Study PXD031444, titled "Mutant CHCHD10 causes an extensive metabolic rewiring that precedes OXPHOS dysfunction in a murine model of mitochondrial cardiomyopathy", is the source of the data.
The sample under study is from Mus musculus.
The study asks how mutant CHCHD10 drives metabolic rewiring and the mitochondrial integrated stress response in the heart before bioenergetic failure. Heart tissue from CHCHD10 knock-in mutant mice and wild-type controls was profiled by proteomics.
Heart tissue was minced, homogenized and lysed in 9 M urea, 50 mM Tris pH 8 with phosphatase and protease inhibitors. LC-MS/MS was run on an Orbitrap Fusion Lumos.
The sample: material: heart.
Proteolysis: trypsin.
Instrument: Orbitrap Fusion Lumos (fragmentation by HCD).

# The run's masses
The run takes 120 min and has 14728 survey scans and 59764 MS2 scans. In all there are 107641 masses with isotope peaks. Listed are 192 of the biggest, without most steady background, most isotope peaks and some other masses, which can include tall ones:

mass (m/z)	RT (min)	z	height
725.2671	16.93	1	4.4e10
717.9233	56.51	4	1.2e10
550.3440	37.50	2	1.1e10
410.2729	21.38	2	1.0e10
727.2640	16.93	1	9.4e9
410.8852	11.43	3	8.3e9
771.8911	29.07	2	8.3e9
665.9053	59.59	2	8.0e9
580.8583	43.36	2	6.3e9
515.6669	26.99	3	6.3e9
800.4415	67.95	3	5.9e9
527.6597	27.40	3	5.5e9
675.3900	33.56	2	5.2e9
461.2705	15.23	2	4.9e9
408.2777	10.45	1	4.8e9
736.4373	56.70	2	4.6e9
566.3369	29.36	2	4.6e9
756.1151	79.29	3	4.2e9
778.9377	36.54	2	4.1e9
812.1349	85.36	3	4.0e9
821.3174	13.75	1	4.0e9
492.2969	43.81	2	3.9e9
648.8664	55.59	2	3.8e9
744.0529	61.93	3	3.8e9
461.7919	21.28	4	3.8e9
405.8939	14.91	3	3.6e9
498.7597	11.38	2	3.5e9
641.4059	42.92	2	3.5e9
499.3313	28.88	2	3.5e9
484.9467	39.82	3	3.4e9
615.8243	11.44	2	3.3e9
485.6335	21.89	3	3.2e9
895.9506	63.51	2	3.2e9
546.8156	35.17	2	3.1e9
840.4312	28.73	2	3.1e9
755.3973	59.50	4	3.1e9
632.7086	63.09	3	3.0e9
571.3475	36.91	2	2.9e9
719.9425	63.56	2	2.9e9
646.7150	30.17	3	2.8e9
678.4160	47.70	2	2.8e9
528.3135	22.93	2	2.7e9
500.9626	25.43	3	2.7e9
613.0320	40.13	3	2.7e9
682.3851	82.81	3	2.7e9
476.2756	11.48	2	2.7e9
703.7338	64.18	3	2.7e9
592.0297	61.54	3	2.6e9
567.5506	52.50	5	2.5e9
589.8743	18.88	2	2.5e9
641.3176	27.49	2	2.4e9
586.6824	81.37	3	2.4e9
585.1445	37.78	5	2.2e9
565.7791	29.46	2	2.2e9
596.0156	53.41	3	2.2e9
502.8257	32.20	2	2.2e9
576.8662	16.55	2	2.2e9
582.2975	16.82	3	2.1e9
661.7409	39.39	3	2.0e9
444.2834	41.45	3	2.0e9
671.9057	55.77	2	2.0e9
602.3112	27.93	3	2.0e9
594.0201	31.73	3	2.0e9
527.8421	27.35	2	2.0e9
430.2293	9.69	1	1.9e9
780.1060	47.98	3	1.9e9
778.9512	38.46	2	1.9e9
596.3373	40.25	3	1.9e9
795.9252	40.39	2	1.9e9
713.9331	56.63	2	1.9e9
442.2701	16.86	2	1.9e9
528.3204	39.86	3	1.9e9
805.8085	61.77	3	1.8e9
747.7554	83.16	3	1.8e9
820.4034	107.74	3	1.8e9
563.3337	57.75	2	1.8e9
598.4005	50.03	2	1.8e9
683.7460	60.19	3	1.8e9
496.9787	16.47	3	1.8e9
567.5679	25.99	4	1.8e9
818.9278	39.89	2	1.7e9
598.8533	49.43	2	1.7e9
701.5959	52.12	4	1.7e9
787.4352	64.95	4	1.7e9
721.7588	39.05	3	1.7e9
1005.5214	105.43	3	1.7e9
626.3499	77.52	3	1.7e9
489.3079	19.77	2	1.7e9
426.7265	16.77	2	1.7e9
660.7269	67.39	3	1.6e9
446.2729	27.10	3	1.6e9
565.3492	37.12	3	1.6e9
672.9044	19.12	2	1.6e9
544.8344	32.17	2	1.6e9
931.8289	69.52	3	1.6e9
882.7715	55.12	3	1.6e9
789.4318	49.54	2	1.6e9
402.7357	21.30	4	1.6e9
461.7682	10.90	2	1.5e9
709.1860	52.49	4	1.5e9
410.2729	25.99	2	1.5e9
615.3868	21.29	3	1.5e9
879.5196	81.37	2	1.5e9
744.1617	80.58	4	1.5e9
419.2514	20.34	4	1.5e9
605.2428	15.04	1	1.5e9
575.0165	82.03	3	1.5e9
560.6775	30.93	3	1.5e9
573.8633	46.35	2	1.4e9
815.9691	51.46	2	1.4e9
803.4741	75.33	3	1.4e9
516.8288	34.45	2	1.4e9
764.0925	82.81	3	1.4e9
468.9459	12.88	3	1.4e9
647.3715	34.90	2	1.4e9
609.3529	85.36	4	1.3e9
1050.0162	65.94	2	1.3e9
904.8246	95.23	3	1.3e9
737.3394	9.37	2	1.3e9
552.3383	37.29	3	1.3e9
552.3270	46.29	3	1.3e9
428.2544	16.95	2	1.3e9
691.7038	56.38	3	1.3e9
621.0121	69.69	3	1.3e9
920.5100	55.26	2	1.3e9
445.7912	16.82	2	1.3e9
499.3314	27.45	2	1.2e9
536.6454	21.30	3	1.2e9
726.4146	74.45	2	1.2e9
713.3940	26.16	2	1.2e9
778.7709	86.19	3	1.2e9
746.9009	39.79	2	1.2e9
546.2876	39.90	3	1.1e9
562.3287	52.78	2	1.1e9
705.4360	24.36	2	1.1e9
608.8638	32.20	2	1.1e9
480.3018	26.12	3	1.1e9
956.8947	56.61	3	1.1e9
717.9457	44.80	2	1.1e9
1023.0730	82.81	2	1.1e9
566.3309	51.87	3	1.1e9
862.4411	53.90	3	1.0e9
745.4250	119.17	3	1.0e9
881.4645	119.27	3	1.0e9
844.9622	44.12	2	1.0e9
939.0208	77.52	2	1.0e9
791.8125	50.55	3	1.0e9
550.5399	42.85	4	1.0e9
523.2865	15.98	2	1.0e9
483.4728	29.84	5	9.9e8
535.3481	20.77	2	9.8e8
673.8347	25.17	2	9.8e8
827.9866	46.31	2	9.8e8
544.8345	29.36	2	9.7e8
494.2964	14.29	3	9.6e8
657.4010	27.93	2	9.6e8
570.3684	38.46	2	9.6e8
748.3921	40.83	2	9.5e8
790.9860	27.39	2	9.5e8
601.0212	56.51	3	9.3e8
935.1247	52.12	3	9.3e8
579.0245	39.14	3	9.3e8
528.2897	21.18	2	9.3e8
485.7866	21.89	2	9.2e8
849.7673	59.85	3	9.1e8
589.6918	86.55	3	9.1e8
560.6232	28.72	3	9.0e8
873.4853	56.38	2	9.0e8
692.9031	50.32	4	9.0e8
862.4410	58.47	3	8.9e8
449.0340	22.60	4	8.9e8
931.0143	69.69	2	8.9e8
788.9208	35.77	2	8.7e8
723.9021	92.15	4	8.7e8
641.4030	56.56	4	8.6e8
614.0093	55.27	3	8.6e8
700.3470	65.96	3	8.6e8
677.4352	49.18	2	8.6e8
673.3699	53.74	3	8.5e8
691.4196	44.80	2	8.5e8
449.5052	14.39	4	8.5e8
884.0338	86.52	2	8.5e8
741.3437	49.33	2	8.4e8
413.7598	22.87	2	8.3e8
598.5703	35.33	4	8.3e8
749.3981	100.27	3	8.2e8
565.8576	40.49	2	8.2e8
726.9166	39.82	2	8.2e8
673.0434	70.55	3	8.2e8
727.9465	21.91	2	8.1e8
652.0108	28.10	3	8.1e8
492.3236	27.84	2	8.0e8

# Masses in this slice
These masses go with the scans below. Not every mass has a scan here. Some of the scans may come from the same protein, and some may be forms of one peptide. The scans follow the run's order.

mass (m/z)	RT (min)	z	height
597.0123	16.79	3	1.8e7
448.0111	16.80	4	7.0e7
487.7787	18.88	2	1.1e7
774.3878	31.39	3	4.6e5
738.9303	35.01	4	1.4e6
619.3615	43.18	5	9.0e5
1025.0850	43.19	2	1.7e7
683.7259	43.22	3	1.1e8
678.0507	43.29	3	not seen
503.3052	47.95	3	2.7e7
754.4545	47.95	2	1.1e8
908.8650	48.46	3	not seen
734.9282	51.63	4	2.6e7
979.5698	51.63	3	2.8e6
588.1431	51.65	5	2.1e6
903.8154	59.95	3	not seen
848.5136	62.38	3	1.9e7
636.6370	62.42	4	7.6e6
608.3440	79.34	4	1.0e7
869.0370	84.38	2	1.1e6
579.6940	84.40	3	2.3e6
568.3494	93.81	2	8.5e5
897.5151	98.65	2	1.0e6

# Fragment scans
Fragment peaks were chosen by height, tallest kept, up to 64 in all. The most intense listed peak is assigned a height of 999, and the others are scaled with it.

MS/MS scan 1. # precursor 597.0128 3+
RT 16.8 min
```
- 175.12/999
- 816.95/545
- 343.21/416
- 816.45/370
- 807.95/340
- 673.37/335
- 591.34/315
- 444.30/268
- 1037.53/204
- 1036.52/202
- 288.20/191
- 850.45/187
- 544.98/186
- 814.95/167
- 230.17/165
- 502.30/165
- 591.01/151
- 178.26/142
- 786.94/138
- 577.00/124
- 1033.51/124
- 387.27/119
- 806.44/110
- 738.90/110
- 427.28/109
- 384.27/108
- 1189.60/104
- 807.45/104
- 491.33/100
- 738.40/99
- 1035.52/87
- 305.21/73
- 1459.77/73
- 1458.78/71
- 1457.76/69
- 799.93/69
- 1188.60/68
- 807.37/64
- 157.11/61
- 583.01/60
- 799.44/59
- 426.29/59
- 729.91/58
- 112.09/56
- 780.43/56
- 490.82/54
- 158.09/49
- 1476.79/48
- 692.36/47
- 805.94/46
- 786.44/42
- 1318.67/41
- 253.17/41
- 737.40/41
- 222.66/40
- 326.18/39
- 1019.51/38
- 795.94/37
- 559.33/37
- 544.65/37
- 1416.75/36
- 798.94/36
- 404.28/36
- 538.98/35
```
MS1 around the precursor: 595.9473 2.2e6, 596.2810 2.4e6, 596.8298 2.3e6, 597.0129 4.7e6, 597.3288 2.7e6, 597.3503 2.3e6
Assigned peaks: 112.09 Imm-R-NH3 | 157.11 y1-H2O | 158.09 y1-NH3 | 175.12 y1 | 222.66 y3^2+ | 305.21 cleaved tag | 426.29 y3-H2O | 427.28 y3-NH3 | 444.30 y3 | 559.33 y4 | 591.01 p-H2O^3+ | 591.34 p-NH3^3+ | 673.37 b6^2+ | 729.91 b7^2+ | 799.44 b8-NH3^2+
Best candidate: [+304.2071]-SK[+304.2071]YNEDIRR
Confidence: very high
Protein: Mitochondrial fission 1 protein (Fis1, Q9CQ92)

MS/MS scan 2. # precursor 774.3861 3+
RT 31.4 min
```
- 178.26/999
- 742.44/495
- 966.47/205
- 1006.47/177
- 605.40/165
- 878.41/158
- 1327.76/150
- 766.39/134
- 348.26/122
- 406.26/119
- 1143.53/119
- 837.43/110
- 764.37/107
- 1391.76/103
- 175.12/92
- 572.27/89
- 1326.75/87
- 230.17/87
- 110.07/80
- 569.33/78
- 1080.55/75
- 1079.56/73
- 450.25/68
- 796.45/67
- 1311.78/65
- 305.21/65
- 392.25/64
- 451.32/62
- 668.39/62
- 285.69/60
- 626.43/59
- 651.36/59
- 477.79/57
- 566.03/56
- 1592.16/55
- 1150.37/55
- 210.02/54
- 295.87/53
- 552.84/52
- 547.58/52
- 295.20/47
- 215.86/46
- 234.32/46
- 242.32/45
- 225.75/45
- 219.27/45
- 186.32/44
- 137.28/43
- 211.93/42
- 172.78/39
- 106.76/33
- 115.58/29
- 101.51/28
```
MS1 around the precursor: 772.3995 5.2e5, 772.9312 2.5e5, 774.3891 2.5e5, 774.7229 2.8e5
Assigned peaks: 110.07 Imm-H | 175.12 y1 | 305.21 cleaved tag | 392.25 b1 | 450.25 y3 | 572.27 y9^2+ | 651.36 b4 | 764.37 y6 | 766.39 b5 | 837.43 b6 | 878.41 y7 | 966.47 b7 | 1006.47 y8 | 1079.56 b8 | 1080.55 b8 13C | 1143.53 y9
Best candidate: [+304.2071]-SSTADAELVHQNGQEFQR
Confidence: very high
Protein: E3 ubiquitin-protein ligase Praja-2 (Pja2, Q80U04)

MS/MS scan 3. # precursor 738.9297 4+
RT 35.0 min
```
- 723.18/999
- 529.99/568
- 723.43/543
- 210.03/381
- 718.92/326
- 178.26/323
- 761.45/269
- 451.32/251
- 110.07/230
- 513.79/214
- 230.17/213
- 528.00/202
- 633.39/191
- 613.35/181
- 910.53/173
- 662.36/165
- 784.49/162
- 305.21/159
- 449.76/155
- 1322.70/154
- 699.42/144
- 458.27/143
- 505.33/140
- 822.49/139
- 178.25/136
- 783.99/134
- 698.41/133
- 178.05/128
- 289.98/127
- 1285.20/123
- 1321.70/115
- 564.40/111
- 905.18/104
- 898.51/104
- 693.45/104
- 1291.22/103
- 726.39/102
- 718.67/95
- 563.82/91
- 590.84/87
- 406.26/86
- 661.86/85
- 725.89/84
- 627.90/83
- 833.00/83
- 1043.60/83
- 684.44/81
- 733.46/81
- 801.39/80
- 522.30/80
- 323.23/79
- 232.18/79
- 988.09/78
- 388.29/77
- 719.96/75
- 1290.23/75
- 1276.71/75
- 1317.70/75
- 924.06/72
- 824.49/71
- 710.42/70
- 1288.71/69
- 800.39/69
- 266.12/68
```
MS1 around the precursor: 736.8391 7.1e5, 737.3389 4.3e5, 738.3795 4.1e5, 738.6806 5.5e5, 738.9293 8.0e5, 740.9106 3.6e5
Assigned peaks: 110.07 Imm-H | 305.21 cleaved tag | 406.26 b1 | 449.76 b5^2+ | 451.32 y1 | 505.33 b2 | 513.79 b6^2+ | 564.40 y2 | 627.90 y5^2+ | 633.39 b3 | 684.44 y6^2+ | 693.45 y3 | 719.96 y7^2+ | 733.46 a4 | 761.45 b4 | 783.99 y8^2+ | 784.49 y8^2+ 13C | 822.49 y4 | 898.51 b5
Best candidate: [+304.2071]-TVQQHQM[+15.9949]VNQALK[+304.2071]EEIK[+304.2071]
Confidence: high
Protein: BolA-like protein 3 (Bola3, Q8CEI1)

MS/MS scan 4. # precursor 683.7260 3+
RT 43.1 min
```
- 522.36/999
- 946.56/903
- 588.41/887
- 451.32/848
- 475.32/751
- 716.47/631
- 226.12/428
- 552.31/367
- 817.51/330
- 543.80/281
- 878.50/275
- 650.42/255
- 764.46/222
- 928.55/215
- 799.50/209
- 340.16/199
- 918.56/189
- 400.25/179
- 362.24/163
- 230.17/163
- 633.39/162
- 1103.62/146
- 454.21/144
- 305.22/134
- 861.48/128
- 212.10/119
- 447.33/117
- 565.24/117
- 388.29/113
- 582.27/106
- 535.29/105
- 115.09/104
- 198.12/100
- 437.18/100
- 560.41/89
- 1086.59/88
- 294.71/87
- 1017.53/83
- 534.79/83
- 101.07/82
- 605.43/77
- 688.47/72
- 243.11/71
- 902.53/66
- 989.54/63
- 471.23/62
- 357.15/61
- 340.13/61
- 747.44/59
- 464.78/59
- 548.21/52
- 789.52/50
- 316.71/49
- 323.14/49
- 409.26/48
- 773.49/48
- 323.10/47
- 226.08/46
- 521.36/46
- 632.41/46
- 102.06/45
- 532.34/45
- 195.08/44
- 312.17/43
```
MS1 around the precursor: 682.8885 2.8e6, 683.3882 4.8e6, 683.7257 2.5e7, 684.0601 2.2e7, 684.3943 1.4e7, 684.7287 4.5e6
Assigned peaks: 101.07 Imm-Q | 102.06 Imm-E | 198.12 internal PQ-CO | 226.12 internal PQ | 243.11 internal QN | 305.22 cleaved tag | 340.16 internal PQN | 357.15 internal QNN | 362.24 b1 | 447.33 a2 | 451.32 y1 | 454.21 internal PQNN | 475.32 b2 | 522.36 y2 | 543.80 y7-NH3^2+ | 552.31 y7^2+ | 560.41 a3 | 582.27 internal PQNNQ | 588.41 b3 | 632.41 y3-H2O | 633.39 y3-NH3 | 650.42 y3 | 688.47 a4 | 716.47 b4 | 747.44 y4-NH3 | 764.46 y4 | 789.52 a5 | 799.50 b5-H2O | 817.51 b5 | 861.48 y5-NH3 | 878.50 y5 | 918.56 a6 | 928.55 b6-H2O | 946.56 b6 | 989.54 y6-NH3 | 1086.59 y7-NH3 | 1103.62 y7
Best candidate: [+304.2071]-GLLQTEPQNNQAK[+304.2071]
Confidence: very high
Protein: Mitochondrial fission 1 protein (Fis1, Q9CQ92)

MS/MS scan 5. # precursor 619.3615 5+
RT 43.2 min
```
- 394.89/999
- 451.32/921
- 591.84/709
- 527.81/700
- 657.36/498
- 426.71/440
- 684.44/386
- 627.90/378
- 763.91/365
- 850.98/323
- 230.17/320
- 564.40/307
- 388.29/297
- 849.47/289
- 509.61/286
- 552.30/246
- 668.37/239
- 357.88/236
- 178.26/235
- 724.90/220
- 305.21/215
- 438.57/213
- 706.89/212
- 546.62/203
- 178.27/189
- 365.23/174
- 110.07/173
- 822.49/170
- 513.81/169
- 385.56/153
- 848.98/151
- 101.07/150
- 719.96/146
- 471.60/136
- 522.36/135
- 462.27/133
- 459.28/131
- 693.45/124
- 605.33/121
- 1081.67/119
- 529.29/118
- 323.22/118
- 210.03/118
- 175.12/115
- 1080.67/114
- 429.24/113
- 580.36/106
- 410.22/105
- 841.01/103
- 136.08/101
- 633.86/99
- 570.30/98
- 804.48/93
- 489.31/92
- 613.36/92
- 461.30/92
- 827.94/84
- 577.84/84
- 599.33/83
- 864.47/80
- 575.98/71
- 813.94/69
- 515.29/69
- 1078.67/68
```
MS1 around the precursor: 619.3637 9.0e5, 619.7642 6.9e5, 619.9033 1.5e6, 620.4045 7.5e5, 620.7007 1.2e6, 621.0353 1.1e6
Relative to scan 3, the neutral mass is about 140.08 Da heavier. The peaks in common include scan 3's y1, y2, y3, y4, y5^2+, y6^2+ and y7^2+.
Assigned peaks: 101.07 Imm-Q | 110.07 Imm-H | 305.21 cleaved tag | 394.89 b7^3+ | 438.57 b8^3+ | 451.32 y1 | 459.28 b5^2+ | 471.60 b9^3+ | 509.61 b10^3+ | 527.81 b6^2+ | 552.30 b11^3+ | 564.40 y2 | 575.98 b12^3+ | 591.84 b7^2+ | 627.90 y5^2+ | 657.36 b8^2+ | 684.44 y6^2+ | 693.45 y3 | 706.89 b9^2+ | 719.96 y7^2+ | 763.91 b10^2+ | 804.48 y4-H2O | 822.49 y4 | 827.94 b11^2+ | 841.01 y9^2+
Best candidate: [+304.2071]-RTVQQHQMVNQALK[+304.2071]EEIK[+304.2071]
Confidence: very high
Protein: BolA-like protein 3 (Bola3, Q8CEI1)

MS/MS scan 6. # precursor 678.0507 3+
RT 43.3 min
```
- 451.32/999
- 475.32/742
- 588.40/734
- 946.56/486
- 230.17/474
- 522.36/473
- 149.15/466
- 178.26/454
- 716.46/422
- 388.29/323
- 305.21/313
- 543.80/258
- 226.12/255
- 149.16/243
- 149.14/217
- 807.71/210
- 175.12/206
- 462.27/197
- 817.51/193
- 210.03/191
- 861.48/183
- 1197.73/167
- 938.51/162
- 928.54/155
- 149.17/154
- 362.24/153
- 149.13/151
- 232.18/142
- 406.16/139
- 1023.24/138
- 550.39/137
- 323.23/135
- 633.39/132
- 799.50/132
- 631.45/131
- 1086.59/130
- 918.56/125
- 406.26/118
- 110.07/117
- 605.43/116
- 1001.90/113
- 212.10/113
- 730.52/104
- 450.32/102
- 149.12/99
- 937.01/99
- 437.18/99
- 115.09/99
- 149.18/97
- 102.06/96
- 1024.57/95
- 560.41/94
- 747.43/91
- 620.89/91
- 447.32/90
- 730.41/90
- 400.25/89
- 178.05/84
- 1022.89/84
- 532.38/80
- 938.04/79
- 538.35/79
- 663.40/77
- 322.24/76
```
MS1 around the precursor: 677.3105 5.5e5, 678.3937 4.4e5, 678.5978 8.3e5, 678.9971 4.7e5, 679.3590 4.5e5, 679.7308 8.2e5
Assigned peaks: 102.06 Imm-E | 226.12 internal PQ | 305.21 cleaved tag | 362.24 b1 | 437.18 internal PQNN[-17.0265] | 447.32 a2 | 451.32 y1 | 475.32 b2 | 522.36 y2 | 543.80 y7^2+ | 560.41 a3 | 588.40 b3 | 633.39 y3-NH3 | 716.46 b4 | 730.41 y4-NH3 | 747.43 y4 | 799.50 b5-H2O | 817.51 b5 | 861.48 y5 | 918.56 a6 | 928.54 b6-H2O | 946.56 b6 | 1086.59 y7
Best candidate: [+304.2071]-GLLQTEPQNN[-17.0265]QAK[+304.2071]
Confidence: very low
Other candidates: [+304.2071]-GLLQTEPQNNQ[-17.0265]AK[+304.2071] [very low]
Protein: Mitochondrial fission 1 protein (Fis1, Q9CQ92), if the peptide is right

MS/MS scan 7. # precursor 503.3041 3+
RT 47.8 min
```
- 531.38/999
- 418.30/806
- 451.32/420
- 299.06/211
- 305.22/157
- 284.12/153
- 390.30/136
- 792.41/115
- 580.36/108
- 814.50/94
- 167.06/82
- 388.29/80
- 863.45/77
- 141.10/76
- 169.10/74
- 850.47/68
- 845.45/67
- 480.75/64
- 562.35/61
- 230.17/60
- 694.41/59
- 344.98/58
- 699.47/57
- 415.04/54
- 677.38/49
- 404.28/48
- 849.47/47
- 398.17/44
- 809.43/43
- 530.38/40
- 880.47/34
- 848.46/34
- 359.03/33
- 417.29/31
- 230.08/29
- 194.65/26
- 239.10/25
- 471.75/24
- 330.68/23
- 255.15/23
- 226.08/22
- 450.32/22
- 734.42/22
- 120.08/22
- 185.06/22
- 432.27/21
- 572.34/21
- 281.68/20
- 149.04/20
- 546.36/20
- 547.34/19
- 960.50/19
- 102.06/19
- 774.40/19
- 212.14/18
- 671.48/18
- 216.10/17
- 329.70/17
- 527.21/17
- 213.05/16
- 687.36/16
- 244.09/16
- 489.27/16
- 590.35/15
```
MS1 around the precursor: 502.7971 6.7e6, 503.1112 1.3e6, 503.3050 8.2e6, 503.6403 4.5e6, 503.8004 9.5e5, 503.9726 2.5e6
Assigned peaks: 102.06 Imm-E | 141.10 internal PA-CO | 169.10 internal PA | 216.10 internal NE-CO | 226.08 internal NE-H2O | 230.08 internal DN | 244.09 internal NE | 281.68 y2-H2O^2+ | 284.12 internal PAD | 305.22 cleaved tag | 390.30 a1 | 398.17 internal PADN | 418.30 b1 | 451.32 y1 | 480.75 y6-NH3^2+ | 489.27 y6^2+ | 527.21 internal PADNE | 531.38 b2 | 562.35 y2-H2O | 580.36 y2 | 671.48 a4 | 677.38 y3-NH3 | 694.41 y3 | 699.47 b4 | 792.41 y4-NH3 | 809.43 y4 | 814.50 b5 | 863.45 y5-NH3 | 880.47 y5 | 960.50 y6-NH3
Best candidate: [+304.2071]-LIPADNEK[+304.2071]
Confidence: very high
Protein: Dihydrolipoyllysine-residue acetyltransferase component of pyruvate dehydrogenase complex, mitochondrial (Dlat, Q8BMF4)

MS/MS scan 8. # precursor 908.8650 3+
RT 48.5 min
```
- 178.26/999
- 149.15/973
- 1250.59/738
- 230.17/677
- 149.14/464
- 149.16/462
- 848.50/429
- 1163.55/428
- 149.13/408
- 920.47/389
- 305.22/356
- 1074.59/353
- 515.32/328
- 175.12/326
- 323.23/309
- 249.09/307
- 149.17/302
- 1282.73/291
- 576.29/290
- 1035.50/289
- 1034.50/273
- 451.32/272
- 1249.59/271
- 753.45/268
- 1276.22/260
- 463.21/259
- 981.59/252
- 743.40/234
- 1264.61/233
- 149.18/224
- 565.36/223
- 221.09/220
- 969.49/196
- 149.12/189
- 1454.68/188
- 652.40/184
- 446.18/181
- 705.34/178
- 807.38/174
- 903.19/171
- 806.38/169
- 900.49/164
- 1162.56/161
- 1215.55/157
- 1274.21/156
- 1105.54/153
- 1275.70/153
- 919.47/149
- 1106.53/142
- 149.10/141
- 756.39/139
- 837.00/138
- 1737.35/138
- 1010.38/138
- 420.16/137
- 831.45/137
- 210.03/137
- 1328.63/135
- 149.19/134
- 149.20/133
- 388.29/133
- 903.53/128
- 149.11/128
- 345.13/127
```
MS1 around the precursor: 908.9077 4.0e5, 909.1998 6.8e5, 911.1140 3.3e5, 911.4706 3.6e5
Assigned peaks: none
Best candidate: unknown

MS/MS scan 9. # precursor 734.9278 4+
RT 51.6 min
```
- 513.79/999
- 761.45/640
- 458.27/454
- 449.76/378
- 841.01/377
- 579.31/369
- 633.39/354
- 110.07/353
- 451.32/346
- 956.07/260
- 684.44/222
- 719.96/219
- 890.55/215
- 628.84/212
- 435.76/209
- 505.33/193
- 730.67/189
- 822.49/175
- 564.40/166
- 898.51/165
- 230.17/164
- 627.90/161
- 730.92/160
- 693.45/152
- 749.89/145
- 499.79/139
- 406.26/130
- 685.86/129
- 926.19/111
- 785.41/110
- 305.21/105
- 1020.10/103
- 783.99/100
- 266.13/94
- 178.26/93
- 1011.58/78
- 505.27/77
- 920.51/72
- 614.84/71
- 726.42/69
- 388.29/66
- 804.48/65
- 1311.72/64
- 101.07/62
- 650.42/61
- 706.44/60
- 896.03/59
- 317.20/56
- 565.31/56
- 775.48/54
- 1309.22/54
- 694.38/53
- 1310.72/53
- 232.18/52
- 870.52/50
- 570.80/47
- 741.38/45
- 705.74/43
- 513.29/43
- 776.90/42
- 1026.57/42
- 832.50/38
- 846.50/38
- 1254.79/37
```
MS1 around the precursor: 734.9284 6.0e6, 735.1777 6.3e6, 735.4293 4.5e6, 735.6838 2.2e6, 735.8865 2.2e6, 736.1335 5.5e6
Compared with scan 3, the neutral mass is about 16.01 Da lighter. The peaks in common include scan 3's y1, y2, y3, y4, y5^2+, y6^2+, y7^2+ and y8^2+.
Assigned peaks: 101.07 Imm-Q | 110.07 Imm-H | 266.13 internal QH | 305.21 cleaved tag | 406.26 b1 | 449.76 b5^2+ | 451.32 y1 | 505.27 b6-NH3^2+ | 505.33 b2 | 513.79 b6^2+ | 564.40 y2 | 570.80 b7-NH3^2+ | 579.31 b7^2+ | 627.90 y5^2+ | 628.84 b8^2+ | 633.39 b3 | 684.44 y6^2+ | 685.86 b9^2+ | 693.45 y3 | 705.74 b13^3+ | 719.96 y7^2+ | 730.67 p-NH3^4+ | 730.92 p-NH3^4+ 13C | 741.38 b10-NH3^2+ | 749.89 b10^2+ | 761.45 b4 | 775.48 y8-NH3^2+ | 776.90 b11-NH3^2+ | 783.99 y8^2+ | 785.41 b11^2+ | 804.48 y4-H2O | 822.49 y4 | 832.50 y9-NH3^2+ | 841.01 y9^2+ | 870.52 a5 | 890.55 y10^2+ | 898.51 b5 | 956.07 y11^2+ | 1011.58 y12-NH3^2+ | 1020.10 y12^2+ | 1026.57 b6 | 1254.79 y5
Best candidate: [+304.2071]-TVQQHQMVNQALK[+304.2071]EEIK[+304.2071]
Confidence: very high
Protein: BolA-like protein 3 (Bola3, Q8CEI1)

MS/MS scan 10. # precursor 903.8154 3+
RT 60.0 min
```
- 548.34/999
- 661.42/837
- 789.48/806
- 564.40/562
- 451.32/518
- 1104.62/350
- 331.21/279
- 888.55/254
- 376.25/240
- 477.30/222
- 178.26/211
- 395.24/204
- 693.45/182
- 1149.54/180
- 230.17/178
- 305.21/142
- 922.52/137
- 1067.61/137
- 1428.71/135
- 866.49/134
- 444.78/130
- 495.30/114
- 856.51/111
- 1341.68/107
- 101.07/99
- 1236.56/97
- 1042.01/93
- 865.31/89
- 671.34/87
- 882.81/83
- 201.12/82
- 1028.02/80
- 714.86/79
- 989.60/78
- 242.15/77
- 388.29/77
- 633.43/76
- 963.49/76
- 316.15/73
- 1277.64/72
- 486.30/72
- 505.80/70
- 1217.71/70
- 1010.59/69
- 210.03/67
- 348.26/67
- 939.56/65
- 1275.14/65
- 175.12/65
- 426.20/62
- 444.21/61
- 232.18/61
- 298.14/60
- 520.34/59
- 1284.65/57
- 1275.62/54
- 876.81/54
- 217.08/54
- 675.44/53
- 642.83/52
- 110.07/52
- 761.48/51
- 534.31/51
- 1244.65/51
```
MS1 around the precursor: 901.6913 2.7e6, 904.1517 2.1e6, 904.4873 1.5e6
Assigned peaks: 101.07 Imm-Q | 201.12 internal VT | 217.08 internal TD | 242.15 internal IQ | 298.14 internal VTD-H2O | 305.21 cleaved tag | 316.15 internal VTD | 348.26 a1 | 376.25 b1 | 444.21 internal QVTD | 451.32 y1 | 477.30 b2 | 520.34 a3 | 548.34 b3 | 564.40 y2 | 633.43 a4 | 661.42 b4 | 675.44 y3-H2O | 693.45 y3 | 761.48 a5 | 789.48 b5 | 856.51 y4 | 888.55 b6 | 989.60 b7 | 1010.59 y6-CH4SO | 1067.61 y7-CH4SO | 1104.62 b8 | 1217.71 b9 | 1284.65 y9-CH4SO | 1341.68 y10-CH4SO | 1428.71 y11-CH4SO
Best candidate: [+304.2071]-ATAIQVTDISGGC[+57.0215]GAM[+15.9949]YEIK[+304.2071]
Confidence: high
Protein: BolA-like protein 3 (Bola3, Q8CEI1)

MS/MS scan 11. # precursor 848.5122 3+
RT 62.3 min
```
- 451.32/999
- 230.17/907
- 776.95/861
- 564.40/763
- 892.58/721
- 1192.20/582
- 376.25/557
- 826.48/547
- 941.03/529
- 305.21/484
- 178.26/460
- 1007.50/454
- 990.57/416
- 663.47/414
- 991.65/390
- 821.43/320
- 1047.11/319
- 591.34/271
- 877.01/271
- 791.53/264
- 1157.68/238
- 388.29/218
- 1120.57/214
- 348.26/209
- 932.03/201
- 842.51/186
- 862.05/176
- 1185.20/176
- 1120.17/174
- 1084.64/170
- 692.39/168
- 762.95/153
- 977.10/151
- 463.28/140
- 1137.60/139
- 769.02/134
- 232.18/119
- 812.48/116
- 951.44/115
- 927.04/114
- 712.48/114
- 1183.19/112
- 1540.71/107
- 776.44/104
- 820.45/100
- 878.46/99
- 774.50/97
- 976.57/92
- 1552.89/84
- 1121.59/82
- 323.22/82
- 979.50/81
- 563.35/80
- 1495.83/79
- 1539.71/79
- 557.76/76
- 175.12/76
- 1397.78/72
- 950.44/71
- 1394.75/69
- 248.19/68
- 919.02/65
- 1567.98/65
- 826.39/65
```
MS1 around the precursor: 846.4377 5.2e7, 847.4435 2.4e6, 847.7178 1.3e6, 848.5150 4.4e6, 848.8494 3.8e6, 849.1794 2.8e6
Assigned peaks: 305.21 cleaved tag | 348.26 a1 | 376.25 b1 | 451.32 y1 | 463.28 b2 | 563.35 a3 | 564.40 y2 | 591.34 b3 | 663.47 y3 | 692.39 b4 | 712.48 y7^2+ | 769.02 y8^2+ | 774.50 y4-NH3 | 776.95 b9^2+ | 791.53 y4 | 821.43 b5 | 826.48 b10^2+ | 842.51 p-H2O^3+ | 862.05 y10^2+ | 877.01 b11^2+ | 878.46 b6 | 892.58 y5 | 932.03 b12-H2O^2+ | 941.03 b12^2+ | 977.10 y12^2+ | 979.50 a7 | 990.57 b13^2+ | 991.65 y6 | 1007.50 b7 | 1047.11 b14^2+ | 1084.64 y14^2+ | 1552.89 b9
Best candidate: [+304.2071]-ASQTEGELK[+304.2071]VTQVLK[+304.2071]
Confidence: very high
Protein: BolA-like protein 3 (Bola3, Q8CEI1)

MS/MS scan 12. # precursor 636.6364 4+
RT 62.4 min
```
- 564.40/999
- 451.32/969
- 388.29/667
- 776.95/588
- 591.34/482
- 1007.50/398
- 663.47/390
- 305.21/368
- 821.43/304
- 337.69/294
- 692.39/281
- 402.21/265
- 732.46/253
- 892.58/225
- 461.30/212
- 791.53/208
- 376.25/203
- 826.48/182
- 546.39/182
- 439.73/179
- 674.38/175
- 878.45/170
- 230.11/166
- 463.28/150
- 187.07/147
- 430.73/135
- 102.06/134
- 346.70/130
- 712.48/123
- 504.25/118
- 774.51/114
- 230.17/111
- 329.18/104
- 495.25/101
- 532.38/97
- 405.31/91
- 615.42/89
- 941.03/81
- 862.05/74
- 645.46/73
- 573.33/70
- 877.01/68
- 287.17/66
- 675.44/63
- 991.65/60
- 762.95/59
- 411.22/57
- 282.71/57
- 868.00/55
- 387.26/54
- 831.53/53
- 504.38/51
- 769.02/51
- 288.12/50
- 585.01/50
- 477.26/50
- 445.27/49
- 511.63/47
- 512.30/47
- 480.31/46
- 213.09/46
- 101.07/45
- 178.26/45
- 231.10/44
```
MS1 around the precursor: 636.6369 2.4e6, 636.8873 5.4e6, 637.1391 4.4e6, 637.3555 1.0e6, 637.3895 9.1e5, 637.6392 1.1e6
The same neutral mass as scan 11, in a different charge state and at about the same time. Recurring here: that scan's y2, y3, y4, y5, y6, y7^2+, y8^2+ and y10^2+.
Assigned peaks: 101.07 Imm-Q | 102.06 Imm-E | 187.07 internal EG | 213.09 internal TE-H2O | 230.11 internal QT | 231.10 internal TE | 282.71 y2^2+ | 288.12 internal TEG | 305.21 cleaved tag | 329.18 internal VTQ | 376.25 b1 | 445.27 b2-H2O | 451.32 y1 | 463.28 b2 | 504.38 internal K[+304.2071]V-CO | 532.38 internal K[+304.2071]V | 546.39 y2-H2O | 564.40 y2 | 573.33 b3-H2O | 591.34 b3 | 645.46 y3-H2O | 663.47 y3 | 674.38 b4-H2O | 675.44 internal ELK[+304.2071] | 692.39 b4 | 712.48 y7^2+ | 732.46 internal GELK[+304.2071] | 769.02 y8^2+ | 774.51 y4-NH3 | 776.95 b9^2+ | 791.53 y4 | 821.43 b5 | 826.48 b10^2+ | 862.05 y10^2+ | 868.00 b11-H2O^2+ | 877.01 b11^2+ | 878.45 b6 | 892.58 y5 | 941.03 b12^2+ | 991.65 y6 | 1007.50 b7
Best candidate: [+304.2071]-ASQTEGELK[+304.2071]VTQVLK[+304.2071]
Confidence: very high
Protein: BolA-like protein 3 (Bola3, Q8CEI1)

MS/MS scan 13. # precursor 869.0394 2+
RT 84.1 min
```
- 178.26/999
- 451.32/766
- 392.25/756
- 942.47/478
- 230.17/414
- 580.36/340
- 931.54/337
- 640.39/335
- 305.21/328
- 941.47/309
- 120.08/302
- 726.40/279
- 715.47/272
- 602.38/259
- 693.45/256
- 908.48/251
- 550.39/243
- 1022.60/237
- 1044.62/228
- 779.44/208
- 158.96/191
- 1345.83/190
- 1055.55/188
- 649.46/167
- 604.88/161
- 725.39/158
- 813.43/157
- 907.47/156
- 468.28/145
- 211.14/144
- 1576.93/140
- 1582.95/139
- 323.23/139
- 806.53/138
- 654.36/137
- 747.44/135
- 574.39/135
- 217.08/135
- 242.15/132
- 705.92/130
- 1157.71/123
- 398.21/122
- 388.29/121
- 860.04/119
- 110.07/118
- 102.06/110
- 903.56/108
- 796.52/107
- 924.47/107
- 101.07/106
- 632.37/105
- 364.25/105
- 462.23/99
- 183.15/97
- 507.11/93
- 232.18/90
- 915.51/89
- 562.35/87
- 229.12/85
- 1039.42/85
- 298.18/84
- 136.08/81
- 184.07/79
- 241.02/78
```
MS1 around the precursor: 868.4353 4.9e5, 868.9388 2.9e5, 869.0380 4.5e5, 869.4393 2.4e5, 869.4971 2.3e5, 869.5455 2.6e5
Assigned peaks: 102.06 Imm-E | 305.21 cleaved tag | 364.25 a1 | 392.25 b1 | 451.32 y1 | 562.35 y2-H2O | 574.39 a3 | 580.36 y2 | 602.38 b3 | 693.45 y3 | 715.47 b4 | 806.53 y4 | 860.04 p-H2O^2+ | 931.54 b6 | 1022.60 y6 | 1044.62 b7 | 1157.71 b8 | 1345.83 y9
Best candidate: [+304.2071]-SPIISEIIEK[+304.2071]
Confidence: very high
Protein: Complex I assembly factor TMEM126B, mitochondrial (Tmem126b, Q9D1R1)

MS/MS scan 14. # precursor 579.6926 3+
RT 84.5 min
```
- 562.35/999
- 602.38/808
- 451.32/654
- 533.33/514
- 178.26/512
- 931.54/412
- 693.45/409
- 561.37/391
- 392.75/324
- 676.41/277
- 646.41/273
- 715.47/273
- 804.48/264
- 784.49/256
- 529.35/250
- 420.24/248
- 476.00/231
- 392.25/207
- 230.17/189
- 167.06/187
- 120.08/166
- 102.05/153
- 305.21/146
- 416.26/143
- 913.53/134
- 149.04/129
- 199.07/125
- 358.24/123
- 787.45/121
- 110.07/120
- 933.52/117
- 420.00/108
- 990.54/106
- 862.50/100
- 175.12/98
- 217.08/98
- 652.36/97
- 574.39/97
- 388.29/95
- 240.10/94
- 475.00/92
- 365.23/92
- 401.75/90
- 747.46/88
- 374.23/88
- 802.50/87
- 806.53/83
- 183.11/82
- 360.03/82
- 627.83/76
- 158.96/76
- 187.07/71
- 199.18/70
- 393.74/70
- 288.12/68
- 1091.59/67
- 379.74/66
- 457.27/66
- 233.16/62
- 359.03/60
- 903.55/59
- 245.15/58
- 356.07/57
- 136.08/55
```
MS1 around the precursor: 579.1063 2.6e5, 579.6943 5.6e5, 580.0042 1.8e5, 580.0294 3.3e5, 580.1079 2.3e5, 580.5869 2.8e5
Same neutral mass as scan 13, in a different charge state and at about the same time. Shared peaks include that scan's b1, b3, b4, b6, y1, y3 and y4.
Assigned peaks: 102.05 Imm-E | 305.21 cleaved tag | 392.25 b1 | 451.32 y1 | 562.35 y2-H2O | 574.39 a3 | 602.38 b3 | 676.41 y3-NH3 | 693.45 y3 | 715.47 b4 | 784.49 b5-H2O | 802.50 b5 | 806.53 y4 | 903.55 a6 | 913.53 b6-H2O | 931.54 b6
Best candidate: [+304.2071]-SPIISEIIEK[+304.2071]
Confidence: very high
Protein: Complex I assembly factor TMEM126B, mitochondrial (Tmem126b, Q9D1R1)
Likely interfering peptide: [+304.2071]-DLLTGEQFIQLR/3 at m/z 579.67, with 175.12 y1 | 416.26 y3 | 529.35 y4 | 533.33 b2 | 646.41 b3 | 747.46 b4 | 804.48 b5 | 933.52 b6 | 990.54 y8 | 1091.59 y9

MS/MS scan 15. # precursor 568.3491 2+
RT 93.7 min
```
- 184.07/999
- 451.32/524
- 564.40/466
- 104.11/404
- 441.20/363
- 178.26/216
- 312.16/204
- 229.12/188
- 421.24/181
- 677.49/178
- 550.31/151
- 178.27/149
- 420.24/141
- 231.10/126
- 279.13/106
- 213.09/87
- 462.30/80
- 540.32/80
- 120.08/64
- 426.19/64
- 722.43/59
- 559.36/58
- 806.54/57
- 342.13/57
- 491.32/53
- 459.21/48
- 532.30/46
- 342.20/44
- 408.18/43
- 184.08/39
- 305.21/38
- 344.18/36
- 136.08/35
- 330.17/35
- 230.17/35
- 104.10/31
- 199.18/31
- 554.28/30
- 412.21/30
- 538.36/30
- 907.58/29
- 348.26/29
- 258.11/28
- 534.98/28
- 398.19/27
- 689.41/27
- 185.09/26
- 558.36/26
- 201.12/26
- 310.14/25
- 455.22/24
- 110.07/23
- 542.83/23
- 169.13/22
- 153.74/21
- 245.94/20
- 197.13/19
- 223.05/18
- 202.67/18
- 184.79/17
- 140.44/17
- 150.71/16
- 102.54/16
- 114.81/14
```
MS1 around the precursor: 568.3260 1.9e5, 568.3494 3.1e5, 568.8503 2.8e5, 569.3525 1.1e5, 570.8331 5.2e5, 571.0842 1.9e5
Assigned peaks: 213.09 b2-H2O | 231.10 b2 | 305.21 cleaved tag | 312.16 internal TLD-H2O | 330.17 internal TLD | 342.20 internal LDL | 344.18 b3 | 441.20 b4-H2O | 451.32 y1 | 459.21 b4 | 554.28 b5-H2O | 564.40 y2 | 677.49 y3
Best candidate: [+42.0106]-STLDLIK[+304.2071]
Confidence: low
Other candidates: [+42.0106]-STLLDIK[+304.2071] [very low]

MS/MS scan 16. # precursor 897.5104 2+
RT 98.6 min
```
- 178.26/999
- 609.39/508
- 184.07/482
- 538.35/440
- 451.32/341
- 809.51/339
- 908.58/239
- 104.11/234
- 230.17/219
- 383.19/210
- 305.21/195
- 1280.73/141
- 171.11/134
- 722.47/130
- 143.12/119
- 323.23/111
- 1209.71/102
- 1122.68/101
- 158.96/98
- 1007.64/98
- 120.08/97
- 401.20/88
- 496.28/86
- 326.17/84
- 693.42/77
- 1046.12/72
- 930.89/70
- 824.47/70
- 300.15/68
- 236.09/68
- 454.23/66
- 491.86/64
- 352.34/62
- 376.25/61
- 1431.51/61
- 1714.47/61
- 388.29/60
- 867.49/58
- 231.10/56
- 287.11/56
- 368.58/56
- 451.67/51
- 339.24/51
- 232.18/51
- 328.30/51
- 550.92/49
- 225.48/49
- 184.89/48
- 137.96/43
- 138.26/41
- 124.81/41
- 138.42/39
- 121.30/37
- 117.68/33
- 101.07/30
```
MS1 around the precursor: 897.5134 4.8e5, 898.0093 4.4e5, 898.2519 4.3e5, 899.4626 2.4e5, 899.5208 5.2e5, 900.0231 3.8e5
Assigned peaks: 143.12 a2 | 171.11 b2 | 231.10 internal ET | 300.15 b3 | 305.21 cleaved tag | 383.19 b4-H2O | 401.20 b4 | 451.32 y1 | 496.28 b5-H2O | 538.35 y2 | 609.39 y3 | 722.47 y4 | 809.51 y5 | 908.58 y6 | 1007.64 y7 | 1122.68 y8 | 1209.71 y9 | 1280.73 y10
Best candidate: GLETIASDVVSLASK[+304.2071]
Confidence: very high
Protein: Dihydrolipoyllysine-residue acetyltransferase component of pyruvate dehydrogenase complex, mitochondrial (Dlat, Q8BMF4)

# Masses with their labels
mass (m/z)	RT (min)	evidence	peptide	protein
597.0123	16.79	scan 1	[+304.2071]-SK[+304.2071]YNEDIRR	Fis1
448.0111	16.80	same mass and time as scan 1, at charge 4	[+304.2071]-SK[+304.2071]YNEDIRR	Fis1
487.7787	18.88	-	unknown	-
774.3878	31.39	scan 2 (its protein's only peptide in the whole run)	[+304.2071]-SSTADAELVHQNGQEFQR	Pja2 (rests on one peptide)
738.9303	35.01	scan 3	[+304.2071]-TVQQHQM[+15.9949]VNQALK[+304.2071]EEIK[+304.2071]	Bola3
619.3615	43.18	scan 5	[+304.2071]-RTVQQHQMVNQALK[+304.2071]EEIK[+304.2071]	Bola3
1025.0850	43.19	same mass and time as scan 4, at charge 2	[+304.2071]-GLLQTEPQNNQAK[+304.2071]	Fis1
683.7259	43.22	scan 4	[+304.2071]-GLLQTEPQNNQAK[+304.2071]	Fis1
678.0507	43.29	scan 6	[+304.2071]-GLLQTEPQNN[-17.0265]QAK[+304.2071] (only a guess)	Fis1, if the peptide is right
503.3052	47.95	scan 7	[+304.2071]-LIPADNEK[+304.2071]	Dlat
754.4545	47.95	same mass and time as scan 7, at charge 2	[+304.2071]-LIPADNEK[+304.2071]	Dlat
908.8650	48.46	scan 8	unknown	-
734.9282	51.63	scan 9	[+304.2071]-TVQQHQMVNQALK[+304.2071]EEIK[+304.2071]	Bola3
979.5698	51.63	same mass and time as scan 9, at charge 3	[+304.2071]-TVQQHQMVNQALK[+304.2071]EEIK[+304.2071]	Bola3
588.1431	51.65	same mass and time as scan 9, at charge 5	[+304.2071]-TVQQHQMVNQALK[+304.2071]EEIK[+304.2071]	Bola3
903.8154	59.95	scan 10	[+304.2071]-ATAIQVTDISGGC[+57.0215]GAM[+15.9949]YEIK[+304.2071]	Bola3
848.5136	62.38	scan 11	[+304.2071]-ASQTEGELK[+304.2071]VTQVLK[+304.2071]	Bola3
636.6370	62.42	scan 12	[+304.2071]-ASQTEGELK[+304.2071]VTQVLK[+304.2071]	Bola3
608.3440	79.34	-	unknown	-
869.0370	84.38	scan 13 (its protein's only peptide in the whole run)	[+304.2071]-SPIISEIIEK[+304.2071]	Tmem126b (rests on one peptide)
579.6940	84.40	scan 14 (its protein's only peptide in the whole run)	[+304.2071]-SPIISEIIEK[+304.2071]	Tmem126b (rests on one peptide)
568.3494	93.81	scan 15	[+42.0106]-STLDLIK[+304.2071] (only a guess)	-
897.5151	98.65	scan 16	GLETIASDVVSLASK[+304.2071]	Dlat

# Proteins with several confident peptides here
- Scans 1 and 4: 2 peptides of Mitochondrial fission 1 protein (Fis1, Q9CQ92). These scans cover residues 45-53 and 96-108 of its 152 residues. Scan 6 may belong here too.
- Scans 3, 5, 9, 10, 11 and 12: 4 peptides of BolA-like protein 3 (Bola3, Q8CEI1). These scans cover residues 30-44, 50-69 and 79-96 of its 110 residues.
- Scans 7 and 16: 2 peptides of Dihydrolipoyllysine-residue acetyltransferase component of pyruvate dehydrogenase complex, mitochondrial (Dlat, Q8BMF4). These scans cover residues 528-542 and 592-599 of its 642 residues.